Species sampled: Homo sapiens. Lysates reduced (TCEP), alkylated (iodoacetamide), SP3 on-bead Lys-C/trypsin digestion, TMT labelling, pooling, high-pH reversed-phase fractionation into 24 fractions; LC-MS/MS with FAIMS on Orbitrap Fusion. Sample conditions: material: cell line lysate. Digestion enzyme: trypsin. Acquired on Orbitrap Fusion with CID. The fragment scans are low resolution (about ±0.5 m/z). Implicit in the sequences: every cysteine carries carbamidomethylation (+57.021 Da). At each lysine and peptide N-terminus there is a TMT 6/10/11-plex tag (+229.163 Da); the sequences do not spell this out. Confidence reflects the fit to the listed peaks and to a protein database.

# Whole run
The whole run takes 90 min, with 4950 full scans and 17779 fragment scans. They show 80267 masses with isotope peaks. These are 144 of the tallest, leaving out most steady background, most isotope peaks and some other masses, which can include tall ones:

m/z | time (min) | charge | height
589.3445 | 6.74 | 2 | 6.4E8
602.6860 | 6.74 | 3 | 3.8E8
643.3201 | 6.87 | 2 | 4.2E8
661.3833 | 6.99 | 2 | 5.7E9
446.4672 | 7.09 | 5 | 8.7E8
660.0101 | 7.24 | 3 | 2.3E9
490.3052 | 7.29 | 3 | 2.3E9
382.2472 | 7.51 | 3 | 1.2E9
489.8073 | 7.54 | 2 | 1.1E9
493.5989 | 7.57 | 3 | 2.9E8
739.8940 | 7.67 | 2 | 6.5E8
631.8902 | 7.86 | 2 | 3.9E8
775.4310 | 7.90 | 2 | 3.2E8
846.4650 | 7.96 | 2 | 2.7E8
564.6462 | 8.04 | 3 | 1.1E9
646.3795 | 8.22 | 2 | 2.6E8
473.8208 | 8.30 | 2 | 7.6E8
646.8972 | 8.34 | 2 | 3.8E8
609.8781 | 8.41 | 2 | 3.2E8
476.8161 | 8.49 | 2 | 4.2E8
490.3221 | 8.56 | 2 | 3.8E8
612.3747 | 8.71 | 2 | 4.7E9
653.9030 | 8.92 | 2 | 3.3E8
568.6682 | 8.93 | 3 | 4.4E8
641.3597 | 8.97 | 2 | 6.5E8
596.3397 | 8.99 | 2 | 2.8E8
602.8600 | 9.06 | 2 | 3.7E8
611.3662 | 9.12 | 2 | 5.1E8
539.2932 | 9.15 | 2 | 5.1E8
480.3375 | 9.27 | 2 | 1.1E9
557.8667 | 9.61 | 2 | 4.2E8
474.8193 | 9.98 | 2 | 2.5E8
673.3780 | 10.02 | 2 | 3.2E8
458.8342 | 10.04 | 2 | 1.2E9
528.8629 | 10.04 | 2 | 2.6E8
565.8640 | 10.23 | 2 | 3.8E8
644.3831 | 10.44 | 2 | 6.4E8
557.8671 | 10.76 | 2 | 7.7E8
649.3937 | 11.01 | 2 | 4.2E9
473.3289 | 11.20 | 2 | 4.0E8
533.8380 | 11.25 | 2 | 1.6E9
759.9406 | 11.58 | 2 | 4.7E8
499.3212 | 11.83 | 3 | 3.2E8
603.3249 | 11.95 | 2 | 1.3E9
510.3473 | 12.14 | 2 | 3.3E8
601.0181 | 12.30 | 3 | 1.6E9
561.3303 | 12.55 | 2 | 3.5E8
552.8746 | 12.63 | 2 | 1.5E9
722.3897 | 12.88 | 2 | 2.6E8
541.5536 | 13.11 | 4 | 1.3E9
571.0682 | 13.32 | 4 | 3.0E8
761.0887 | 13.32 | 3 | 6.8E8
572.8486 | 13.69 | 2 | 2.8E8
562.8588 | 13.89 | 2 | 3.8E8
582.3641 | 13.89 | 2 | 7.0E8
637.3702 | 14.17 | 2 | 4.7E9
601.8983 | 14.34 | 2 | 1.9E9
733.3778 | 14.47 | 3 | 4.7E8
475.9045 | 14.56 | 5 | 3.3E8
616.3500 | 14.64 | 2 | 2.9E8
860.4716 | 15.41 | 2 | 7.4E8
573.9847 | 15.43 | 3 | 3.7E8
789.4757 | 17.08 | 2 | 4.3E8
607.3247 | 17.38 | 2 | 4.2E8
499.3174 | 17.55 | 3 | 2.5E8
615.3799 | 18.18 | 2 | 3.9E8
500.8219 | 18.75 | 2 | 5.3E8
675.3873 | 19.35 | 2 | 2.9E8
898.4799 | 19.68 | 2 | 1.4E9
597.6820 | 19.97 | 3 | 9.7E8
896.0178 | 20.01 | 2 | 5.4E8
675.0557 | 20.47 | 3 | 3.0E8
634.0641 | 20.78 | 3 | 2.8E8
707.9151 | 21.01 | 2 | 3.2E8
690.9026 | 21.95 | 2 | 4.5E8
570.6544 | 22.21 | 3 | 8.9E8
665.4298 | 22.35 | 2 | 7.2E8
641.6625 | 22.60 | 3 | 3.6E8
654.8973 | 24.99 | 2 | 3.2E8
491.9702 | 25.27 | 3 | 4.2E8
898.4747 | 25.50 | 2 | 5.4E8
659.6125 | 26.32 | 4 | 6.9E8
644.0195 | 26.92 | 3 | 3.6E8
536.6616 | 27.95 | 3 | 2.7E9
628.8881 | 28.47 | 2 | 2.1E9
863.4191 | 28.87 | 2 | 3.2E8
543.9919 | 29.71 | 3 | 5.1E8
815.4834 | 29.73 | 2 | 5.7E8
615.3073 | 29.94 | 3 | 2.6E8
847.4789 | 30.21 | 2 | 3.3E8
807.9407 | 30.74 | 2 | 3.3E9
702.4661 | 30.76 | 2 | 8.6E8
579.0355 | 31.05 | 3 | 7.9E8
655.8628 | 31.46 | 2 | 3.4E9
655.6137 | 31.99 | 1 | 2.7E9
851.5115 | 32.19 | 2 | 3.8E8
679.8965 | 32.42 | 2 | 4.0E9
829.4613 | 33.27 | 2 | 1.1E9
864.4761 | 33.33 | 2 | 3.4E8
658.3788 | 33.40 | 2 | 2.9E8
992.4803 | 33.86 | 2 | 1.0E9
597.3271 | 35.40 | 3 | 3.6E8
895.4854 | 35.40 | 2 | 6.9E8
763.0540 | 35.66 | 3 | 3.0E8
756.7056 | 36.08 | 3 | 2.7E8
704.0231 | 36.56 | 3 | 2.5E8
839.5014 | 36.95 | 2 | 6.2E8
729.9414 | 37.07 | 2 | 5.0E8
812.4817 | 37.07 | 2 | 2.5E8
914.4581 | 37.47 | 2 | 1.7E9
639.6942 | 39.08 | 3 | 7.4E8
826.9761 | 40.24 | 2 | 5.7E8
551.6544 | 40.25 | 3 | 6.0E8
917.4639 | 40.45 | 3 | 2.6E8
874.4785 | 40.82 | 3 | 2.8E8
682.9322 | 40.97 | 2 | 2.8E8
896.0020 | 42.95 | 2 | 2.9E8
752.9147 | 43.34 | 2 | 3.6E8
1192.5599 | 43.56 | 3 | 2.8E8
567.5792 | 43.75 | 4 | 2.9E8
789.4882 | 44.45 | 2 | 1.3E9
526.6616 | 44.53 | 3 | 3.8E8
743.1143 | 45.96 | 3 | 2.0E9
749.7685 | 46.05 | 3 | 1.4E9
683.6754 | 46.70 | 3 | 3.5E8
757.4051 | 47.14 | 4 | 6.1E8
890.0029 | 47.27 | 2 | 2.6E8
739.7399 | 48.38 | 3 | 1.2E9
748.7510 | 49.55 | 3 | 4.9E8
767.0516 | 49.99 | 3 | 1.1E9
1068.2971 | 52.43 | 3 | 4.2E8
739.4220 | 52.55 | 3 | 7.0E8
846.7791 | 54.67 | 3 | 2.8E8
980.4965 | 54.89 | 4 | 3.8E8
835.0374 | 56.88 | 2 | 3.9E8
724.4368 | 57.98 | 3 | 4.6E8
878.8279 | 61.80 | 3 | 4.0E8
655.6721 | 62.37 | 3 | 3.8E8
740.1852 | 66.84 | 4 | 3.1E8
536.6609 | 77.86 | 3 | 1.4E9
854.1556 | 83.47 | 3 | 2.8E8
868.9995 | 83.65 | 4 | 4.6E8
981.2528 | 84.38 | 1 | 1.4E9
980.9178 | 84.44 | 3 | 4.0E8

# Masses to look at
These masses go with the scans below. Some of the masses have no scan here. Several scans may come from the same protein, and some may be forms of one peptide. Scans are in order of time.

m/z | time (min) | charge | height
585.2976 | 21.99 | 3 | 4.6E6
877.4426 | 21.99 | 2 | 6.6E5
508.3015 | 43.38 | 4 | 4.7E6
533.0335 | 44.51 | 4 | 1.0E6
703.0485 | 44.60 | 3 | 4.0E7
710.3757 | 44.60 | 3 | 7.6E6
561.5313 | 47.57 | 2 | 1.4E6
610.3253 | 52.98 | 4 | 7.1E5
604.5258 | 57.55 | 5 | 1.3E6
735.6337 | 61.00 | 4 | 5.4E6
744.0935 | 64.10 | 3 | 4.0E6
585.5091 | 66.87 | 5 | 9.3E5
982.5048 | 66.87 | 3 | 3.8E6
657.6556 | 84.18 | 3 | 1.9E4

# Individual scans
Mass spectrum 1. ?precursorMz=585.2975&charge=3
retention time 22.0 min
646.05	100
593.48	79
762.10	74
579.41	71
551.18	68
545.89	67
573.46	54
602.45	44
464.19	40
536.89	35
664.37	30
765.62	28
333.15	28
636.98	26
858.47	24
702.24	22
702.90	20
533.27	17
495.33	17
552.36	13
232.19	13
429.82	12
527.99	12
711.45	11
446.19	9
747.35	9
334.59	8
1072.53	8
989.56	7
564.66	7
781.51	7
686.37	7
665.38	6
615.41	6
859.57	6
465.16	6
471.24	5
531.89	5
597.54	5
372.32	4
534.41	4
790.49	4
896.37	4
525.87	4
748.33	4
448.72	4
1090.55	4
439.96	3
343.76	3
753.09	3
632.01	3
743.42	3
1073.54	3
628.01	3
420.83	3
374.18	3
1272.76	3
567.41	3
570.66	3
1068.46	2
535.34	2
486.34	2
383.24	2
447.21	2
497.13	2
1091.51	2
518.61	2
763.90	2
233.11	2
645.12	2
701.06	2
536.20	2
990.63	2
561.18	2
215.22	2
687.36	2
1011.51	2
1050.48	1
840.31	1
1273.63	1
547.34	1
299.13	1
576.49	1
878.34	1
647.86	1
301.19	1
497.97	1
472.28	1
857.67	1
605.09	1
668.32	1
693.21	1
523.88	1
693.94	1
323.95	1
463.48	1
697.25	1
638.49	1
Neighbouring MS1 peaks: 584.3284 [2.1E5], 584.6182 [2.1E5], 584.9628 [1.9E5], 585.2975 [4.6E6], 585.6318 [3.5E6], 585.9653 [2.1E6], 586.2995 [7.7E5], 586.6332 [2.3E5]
Candidate sequences:
1) AGLGSAGDMTLSMTGR (0.99)
Protein: Coiled-coil domain-containing protein 9 (CCDC9, Q9Y3X0)
Peaks accounted for:
232.19 → y2
333.15 → y3
420.83 → b8-H2O(2+)
429.82 → b8(2+)
446.19 → y4-H2O
447.21 → y4-H2O+i
448.72 → y8(2+)
464.19 → y4
465.16 → y4+i
471.24 → b3
472.28 → b3+i
486.34 → b9-H2O(2+)
495.33 → b9(2+)
525.87 → y10-H2O(2+)
533.27 → y5-H2O
534.41 → y5-H2O+i
536.89 → b10-H2O(2+)
545.89 → b10(2+)
551.18 → y5
552.36 → y5+i
579.41 → precursor-H2O(3+)
593.48 → b11-H2O(2+)
602.45 → b11(2+)
615.41 → b5
636.98 → b12-H2O(2+)
646.05 → b12(2+)
664.37 → y6
665.38 → y6+i
686.37 → b6
687.36 → b6+i
702.24 → b13-H2O(2+)
711.45 → b13(2+)
743.42 → b7
747.35 → y7-H2O
762.10 → b14(2+)
781.51 → b15-H2O(2+)
790.49 → b15(2+)
858.47 → b8
859.57 → b8+i
896.37 → y8
989.56 → b9
990.63 → b9+i
1068.46 → y10
1072.53 → b10-H2O
1073.54 → b10-H2O+i
1090.55 → b10
1091.51 → b10+i

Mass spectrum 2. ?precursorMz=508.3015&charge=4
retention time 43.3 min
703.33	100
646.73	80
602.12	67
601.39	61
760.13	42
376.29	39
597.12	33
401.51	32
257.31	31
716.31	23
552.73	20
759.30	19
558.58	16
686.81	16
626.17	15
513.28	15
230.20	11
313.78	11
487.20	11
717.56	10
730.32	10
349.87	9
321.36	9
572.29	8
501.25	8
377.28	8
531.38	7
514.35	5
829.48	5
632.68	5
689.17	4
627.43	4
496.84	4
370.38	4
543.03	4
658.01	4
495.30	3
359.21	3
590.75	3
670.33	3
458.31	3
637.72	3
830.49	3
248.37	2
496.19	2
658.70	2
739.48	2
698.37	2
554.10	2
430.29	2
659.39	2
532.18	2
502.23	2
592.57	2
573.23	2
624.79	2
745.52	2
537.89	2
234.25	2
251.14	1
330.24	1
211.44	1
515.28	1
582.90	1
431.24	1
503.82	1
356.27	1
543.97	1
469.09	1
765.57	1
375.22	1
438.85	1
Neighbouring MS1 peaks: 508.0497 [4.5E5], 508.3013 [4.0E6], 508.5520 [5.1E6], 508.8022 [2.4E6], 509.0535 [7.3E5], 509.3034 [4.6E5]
Candidate sequences: none found

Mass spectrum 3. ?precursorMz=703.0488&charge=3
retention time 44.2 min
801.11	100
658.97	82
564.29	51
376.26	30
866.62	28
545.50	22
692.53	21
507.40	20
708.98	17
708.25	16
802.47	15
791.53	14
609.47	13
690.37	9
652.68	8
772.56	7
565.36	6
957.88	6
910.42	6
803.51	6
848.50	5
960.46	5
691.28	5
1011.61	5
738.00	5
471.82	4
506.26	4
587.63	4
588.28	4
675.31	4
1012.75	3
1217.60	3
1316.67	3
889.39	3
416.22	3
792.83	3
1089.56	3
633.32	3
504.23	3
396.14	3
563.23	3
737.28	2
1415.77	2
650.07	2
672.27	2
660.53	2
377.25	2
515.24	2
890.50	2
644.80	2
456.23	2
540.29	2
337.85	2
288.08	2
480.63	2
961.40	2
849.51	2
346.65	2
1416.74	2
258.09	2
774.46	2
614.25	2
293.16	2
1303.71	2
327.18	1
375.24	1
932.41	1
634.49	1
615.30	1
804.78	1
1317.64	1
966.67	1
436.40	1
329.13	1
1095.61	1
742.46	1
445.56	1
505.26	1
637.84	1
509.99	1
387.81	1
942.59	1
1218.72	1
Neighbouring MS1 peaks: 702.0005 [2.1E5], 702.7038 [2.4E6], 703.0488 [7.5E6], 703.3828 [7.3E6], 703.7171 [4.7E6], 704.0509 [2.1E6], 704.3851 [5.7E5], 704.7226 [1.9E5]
Candidate sequences:
1) YFYVSAEQVVQGMK (0.99)
Protein: Thioredoxin domain-containing protein 12 (TXNDC12, O95881)
Peaks accounted for:
376.26 → y1
377.25 → y1+i
507.40 → y2
540.29 → b2
545.50 → b7(2+)
564.29 → y3
565.36 → y3+i
609.47 → b8(2+)
658.97 → b9(2+)
692.53 → y4
708.25 → b10(2+)
772.56 → b11(2+)
791.53 → y5
801.11 → b12(2+)
802.47 → b4
803.51 → b4+i
866.62 → b13(2+)
889.39 → b5
960.46 → b6
961.40 → b6+i
1089.56 → b7
1217.60 → b8
1316.67 → b9
1317.64 → b9+i
1415.77 → b10
1416.74 → b10+i

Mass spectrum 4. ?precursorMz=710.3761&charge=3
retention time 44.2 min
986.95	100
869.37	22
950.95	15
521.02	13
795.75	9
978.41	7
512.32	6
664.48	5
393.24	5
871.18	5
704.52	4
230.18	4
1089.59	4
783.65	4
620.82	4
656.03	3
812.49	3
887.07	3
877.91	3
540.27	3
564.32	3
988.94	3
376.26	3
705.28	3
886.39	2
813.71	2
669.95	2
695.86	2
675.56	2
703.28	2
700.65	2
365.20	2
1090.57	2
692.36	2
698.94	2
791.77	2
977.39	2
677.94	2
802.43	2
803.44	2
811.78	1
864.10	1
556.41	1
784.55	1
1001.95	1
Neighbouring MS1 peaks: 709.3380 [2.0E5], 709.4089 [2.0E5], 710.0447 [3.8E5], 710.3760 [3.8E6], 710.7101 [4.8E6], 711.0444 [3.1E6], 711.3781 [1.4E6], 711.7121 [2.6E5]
Candidate sequences: unidentified

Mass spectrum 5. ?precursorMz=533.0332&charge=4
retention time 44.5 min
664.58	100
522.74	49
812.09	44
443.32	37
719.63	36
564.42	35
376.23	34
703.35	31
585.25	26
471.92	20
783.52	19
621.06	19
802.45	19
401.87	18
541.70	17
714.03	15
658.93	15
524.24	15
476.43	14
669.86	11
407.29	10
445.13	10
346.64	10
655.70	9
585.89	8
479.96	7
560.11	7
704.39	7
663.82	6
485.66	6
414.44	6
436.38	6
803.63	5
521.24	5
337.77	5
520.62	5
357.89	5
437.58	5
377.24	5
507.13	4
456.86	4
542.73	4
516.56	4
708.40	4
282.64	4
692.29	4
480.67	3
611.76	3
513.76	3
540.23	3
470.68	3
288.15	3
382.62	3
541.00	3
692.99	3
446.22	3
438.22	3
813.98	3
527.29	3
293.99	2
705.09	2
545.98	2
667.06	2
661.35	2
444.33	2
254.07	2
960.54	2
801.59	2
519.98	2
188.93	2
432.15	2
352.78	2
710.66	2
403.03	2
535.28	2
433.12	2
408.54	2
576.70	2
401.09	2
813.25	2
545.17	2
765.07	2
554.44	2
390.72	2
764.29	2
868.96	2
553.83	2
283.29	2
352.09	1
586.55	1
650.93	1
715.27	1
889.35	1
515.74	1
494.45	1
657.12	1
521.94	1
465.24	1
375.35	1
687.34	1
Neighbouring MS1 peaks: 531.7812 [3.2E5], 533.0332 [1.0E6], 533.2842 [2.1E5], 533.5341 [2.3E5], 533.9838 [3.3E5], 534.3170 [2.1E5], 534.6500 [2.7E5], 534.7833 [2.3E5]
Candidate sequences: unassigned

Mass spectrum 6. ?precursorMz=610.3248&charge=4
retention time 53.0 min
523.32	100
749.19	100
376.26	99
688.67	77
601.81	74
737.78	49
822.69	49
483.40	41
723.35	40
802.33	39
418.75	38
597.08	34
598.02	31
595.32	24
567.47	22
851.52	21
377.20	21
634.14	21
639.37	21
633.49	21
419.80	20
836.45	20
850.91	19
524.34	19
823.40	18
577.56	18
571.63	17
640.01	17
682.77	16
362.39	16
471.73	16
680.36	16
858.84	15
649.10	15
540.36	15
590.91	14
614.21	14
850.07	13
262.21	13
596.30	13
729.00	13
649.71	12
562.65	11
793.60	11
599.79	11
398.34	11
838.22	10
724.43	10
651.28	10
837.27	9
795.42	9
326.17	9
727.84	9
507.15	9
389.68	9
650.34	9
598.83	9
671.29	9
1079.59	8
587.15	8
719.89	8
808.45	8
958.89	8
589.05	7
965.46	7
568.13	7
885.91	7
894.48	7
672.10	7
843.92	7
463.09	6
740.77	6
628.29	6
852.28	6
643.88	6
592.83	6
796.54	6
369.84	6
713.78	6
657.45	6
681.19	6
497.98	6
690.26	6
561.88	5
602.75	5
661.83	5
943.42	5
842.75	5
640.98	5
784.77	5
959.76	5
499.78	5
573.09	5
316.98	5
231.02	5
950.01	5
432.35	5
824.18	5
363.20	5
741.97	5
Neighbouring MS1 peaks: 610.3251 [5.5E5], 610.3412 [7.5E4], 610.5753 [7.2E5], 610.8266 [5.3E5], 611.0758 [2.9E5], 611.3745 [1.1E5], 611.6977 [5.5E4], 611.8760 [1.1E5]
Candidate sequences:
1) TTYQIENFAQAFGSQFK (0.99)
Protein: Zinc finger protein 281 (ZNF281, Q9Y2X9)
Peaks accounted for:
262.21 → y2(2+)
326.17 → y3(2+)
376.26 → y1
377.20 → y1+i
398.34 → y5(2+)
418.75 → b5(2+)
432.35 → b2
471.73 → y6(2+)
483.40 → b6(2+)
523.32 → y2
524.34 → y2+i
571.63 → y8(2+)
595.32 → b3
596.30 → b3+i
651.28 → y3
680.36 → y10(2+)
723.35 → b4
724.43 → b4+i
737.78 → y11(2+)
749.19 → b11(2+)
795.42 → y5
796.54 → y5+i
802.33 → y12(2+)
808.45 → a5
822.69 → b12(2+)
836.45 → b5
837.27 → b5+i
850.91 → b13(2+)
894.48 → b14(2+)
965.46 → b6
1079.59 → b7

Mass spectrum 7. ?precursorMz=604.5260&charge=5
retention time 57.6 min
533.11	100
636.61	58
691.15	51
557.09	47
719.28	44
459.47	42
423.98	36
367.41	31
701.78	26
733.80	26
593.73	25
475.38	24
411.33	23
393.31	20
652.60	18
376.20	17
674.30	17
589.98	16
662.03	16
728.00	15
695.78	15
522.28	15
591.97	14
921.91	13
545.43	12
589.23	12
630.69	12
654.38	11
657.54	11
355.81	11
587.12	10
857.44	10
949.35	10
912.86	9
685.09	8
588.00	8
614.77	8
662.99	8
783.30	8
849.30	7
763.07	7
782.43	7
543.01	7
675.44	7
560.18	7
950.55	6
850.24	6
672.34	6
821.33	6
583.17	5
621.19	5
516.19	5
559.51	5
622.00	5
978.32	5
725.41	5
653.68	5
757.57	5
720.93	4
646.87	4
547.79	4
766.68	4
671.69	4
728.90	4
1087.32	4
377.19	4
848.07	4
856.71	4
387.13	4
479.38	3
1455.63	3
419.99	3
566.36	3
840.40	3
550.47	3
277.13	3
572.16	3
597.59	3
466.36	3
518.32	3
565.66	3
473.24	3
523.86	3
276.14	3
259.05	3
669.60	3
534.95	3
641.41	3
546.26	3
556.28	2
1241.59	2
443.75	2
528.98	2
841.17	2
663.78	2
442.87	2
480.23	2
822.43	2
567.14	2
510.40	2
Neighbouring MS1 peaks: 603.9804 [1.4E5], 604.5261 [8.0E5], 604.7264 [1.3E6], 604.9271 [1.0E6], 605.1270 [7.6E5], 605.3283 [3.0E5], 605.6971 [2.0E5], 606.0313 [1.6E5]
Candidate sequences:
1) SDLEM(ox)QYETLQEELM(ox)ALKK (0.99)
Protein: Keratin, type I cytoskeletal 9 (KRT9, P35527) (or a close relative), a common contaminant
Peaks accounted for:
367.41 → y2(2+)
376.20 → y1
377.19 → y1+i
411.33 → b5(2+)
423.98 → y3(2+)
459.47 → y4(2+)
475.38 → b6(2+)
522.28 → y9(3+)
533.11 → y5(2+)
545.43 → b3
546.26 → b3+i
557.09 → b7(2+)
593.73 → y11(3+)
636.61 → y12(3+)
674.30 → b4
675.44 → b4+i
691.15 → y13(3+)
719.28 → b10-H2O(2+)
733.80 → y2 or y14(3+)
821.33 → b5
822.43 → b5+i
921.91 → b13(2+)
949.35 → b6
1241.59 → b8
1455.63 → b10

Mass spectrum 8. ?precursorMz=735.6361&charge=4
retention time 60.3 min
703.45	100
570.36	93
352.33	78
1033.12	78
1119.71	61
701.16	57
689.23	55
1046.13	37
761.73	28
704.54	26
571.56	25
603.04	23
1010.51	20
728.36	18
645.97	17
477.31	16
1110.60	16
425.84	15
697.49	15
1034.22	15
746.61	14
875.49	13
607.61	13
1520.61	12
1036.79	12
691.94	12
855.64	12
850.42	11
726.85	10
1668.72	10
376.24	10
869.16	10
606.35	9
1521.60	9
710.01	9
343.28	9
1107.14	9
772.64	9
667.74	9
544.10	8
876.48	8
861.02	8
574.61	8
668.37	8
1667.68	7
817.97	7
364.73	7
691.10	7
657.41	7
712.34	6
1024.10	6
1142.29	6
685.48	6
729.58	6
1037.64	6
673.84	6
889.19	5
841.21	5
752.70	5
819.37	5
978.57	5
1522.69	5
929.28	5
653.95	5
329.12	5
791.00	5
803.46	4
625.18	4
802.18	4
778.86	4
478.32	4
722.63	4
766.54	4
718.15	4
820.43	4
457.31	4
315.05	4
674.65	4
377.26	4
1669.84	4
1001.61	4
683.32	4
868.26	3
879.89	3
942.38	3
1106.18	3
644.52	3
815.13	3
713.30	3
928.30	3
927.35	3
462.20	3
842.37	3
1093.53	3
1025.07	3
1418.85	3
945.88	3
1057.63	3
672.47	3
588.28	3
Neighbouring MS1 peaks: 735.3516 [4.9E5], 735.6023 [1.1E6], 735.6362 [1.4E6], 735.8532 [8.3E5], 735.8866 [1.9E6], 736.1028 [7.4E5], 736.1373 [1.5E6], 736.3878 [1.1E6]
Candidate sequences:
1) NLIPFDQM(ox)TIEDLNEAFPETK (0.99)
Protein: ATP synthase peripheral stalk subunit d, mitochondrial (ATP5PD, O75947)
Peaks accounted for:
352.33 → y4(2+)
376.24 → y1
425.84 → y5(2+)
457.31 → b2
477.31 → y2
478.32 → y2+i
570.36 → b3
588.28 → y3-H2O
603.04 → b8(2+)
606.35 → y3
685.48 → y4-H2O
701.16 → b10-H2O(2+)
703.45 → y4
704.54 → y4+i
710.01 → b10(2+)
761.73 → y11(2+)
817.97 → y12(2+)
850.42 → y5
1036.79 → b16-H2O(2+)
1057.63 → b7
1418.85 → b10

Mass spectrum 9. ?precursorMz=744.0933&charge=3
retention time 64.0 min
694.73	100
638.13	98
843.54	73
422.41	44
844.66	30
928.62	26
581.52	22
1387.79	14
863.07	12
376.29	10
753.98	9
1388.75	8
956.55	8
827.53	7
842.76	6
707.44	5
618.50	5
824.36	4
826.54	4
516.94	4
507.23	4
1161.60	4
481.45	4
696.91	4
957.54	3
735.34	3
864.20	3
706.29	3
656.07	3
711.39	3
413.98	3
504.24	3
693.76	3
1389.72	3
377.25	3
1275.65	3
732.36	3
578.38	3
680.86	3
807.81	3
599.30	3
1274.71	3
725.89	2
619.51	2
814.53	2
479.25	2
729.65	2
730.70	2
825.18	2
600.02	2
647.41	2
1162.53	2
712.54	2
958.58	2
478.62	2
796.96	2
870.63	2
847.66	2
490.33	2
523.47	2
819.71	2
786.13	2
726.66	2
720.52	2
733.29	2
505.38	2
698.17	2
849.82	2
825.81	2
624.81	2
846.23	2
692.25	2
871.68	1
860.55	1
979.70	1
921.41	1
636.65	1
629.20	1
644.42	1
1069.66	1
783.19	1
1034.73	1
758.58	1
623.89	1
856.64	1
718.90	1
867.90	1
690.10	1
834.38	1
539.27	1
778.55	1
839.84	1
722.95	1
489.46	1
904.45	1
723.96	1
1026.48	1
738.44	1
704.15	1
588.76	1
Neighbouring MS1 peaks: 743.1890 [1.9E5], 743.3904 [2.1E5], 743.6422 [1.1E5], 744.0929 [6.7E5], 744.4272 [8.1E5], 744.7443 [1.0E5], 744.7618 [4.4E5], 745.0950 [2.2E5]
Candidate sequences:
1) IDWVAFAEIIPQNQK (0.99)
Protein: ATP synthase peripheral stalk subunit d, mitochondrial (ATP5PD, O75947)
Peaks accounted for:
376.29 → y1
377.25 → y1+i
422.41 → y5(2+)
504.24 → y2
516.94 → b7(2+)
581.52 → b8(2+)
600.02 → y8(2+)
618.50 → y3
619.51 → y3+i
638.13 → b9(2+)
694.73 → b10(2+)
814.53 → b5
826.54 → y5-NH3
843.54 → y5
844.66 → y5+i
956.55 → y6
957.54 → y6+i
1161.60 → b8
1162.53 → b8+i
1274.71 → b9
1387.79 → b10
1388.75 → b10+i

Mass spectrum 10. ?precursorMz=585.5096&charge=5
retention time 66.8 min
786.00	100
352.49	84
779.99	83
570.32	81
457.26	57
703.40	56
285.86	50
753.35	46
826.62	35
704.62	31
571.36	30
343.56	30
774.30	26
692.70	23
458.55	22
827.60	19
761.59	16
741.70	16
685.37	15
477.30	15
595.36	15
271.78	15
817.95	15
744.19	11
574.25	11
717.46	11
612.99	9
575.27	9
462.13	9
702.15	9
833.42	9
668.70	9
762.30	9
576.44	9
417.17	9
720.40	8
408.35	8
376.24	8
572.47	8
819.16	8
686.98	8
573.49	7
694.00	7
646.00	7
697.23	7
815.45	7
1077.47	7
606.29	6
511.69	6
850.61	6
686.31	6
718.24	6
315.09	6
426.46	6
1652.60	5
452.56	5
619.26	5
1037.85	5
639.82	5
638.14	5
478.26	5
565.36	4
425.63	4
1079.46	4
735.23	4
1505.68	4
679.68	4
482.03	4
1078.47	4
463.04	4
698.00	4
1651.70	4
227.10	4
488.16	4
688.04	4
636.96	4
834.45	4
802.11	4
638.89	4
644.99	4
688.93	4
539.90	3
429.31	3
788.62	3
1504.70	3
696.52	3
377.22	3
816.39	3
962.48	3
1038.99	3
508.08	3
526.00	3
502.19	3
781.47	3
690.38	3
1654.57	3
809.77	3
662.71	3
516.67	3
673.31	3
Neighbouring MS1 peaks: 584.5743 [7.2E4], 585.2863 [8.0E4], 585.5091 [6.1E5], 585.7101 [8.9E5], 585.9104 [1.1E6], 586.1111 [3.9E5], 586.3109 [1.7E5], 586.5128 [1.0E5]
Compared with scan 8, the neutral mass is about 16.00 Da lighter. The peaks in common include that scan's y1, y2, y3, y4, y4(2+), y5, y11(2+) and y12(2+). Shifted by that mass, divided by the ion's charge: that scan's b10(2+) to 702.15.
Candidate sequences:
1) NLIPFDQMTIEDLNEAFPETK (0.99)
Protein: ATP synthase peripheral stalk subunit d, mitochondrial (ATP5PD, O75947)
Peaks accounted for:
285.86 → b3(2+)
352.49 → y4(2+)
376.24 → y1
429.31 → a2
457.26 → b2
477.30 → y2
478.26 → y2+i
570.32 → b3
571.36 → b3+i
606.29 → y3
685.37 → y4-H2O
686.31 → y4-H2O+i
702.15 → b10(2+)
703.40 → y4
761.59 → y11(2+)
817.95 → y12(2+)
833.42 → y5-NH3
834.45 → y5-NH3+i
850.61 → y5

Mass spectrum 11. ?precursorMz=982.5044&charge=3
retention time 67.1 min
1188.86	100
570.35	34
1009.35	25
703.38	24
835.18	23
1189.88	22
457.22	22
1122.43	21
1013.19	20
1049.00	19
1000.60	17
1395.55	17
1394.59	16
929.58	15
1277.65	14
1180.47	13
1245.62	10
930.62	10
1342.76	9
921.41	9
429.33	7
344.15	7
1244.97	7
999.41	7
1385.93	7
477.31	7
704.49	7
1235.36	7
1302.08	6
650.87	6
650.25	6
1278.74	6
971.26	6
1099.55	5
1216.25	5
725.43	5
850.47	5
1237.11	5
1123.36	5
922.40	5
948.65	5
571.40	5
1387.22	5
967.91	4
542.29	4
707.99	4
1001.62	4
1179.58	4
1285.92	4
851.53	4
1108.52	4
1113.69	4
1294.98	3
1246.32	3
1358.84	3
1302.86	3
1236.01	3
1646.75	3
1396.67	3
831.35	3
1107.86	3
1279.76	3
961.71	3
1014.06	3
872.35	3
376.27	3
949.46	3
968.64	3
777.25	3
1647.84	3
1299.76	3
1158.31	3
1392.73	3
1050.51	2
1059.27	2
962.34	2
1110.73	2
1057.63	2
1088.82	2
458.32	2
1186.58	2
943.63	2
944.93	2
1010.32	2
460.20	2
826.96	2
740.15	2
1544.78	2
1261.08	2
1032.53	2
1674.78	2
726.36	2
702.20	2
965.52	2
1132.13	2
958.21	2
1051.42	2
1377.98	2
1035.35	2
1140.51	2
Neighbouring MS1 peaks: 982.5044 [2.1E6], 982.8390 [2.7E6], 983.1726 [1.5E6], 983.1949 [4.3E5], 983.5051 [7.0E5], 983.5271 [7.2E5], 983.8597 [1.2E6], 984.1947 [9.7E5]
Candidate sequences: no confident match

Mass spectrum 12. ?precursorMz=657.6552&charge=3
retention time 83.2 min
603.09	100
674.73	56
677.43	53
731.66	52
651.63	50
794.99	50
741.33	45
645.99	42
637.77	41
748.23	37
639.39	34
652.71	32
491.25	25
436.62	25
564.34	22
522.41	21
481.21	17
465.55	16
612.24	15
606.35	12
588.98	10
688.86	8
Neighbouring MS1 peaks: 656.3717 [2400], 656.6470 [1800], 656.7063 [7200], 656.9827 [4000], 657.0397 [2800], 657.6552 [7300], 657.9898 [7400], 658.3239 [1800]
Candidate sequences: none found

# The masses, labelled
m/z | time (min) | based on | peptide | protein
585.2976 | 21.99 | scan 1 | AGLGSAGDMTLSMTGR | CCDC9
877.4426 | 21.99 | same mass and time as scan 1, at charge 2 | AGLGSAGDMTLSMTGR | CCDC9
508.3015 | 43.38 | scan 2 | unknown | -
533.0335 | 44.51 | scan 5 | unknown | -
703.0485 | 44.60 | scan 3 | YFYVSAEQVVQGMK | TXNDC12
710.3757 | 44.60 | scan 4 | unknown | -
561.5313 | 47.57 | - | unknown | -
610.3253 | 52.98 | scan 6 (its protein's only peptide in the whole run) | TTYQIENFAQAFGSQFK | ZNF281 (rests on one peptide)
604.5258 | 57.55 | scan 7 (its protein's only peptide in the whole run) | SDLEM(ox)QYETLQEELM(ox)ALKK | KRT9 (or a close relative), a contaminant (rests on one peptide)
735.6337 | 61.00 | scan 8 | NLIPFDQM(ox)TIEDLNEAFPETK | ATP5PD
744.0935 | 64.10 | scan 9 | IDWVAFAEIIPQNQK | ATP5PD
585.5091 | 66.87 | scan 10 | NLIPFDQMTIEDLNEAFPETK | ATP5PD
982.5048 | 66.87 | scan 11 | unknown | -
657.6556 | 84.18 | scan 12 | unknown | -

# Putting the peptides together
- Scans 8, 9 and 10: 2 peptides of ATP synthase peripheral stalk subunit d, mitochondrial (ATP5PD, O75947). These scans cover residues 11-25 and 124-144 of its 161 residues.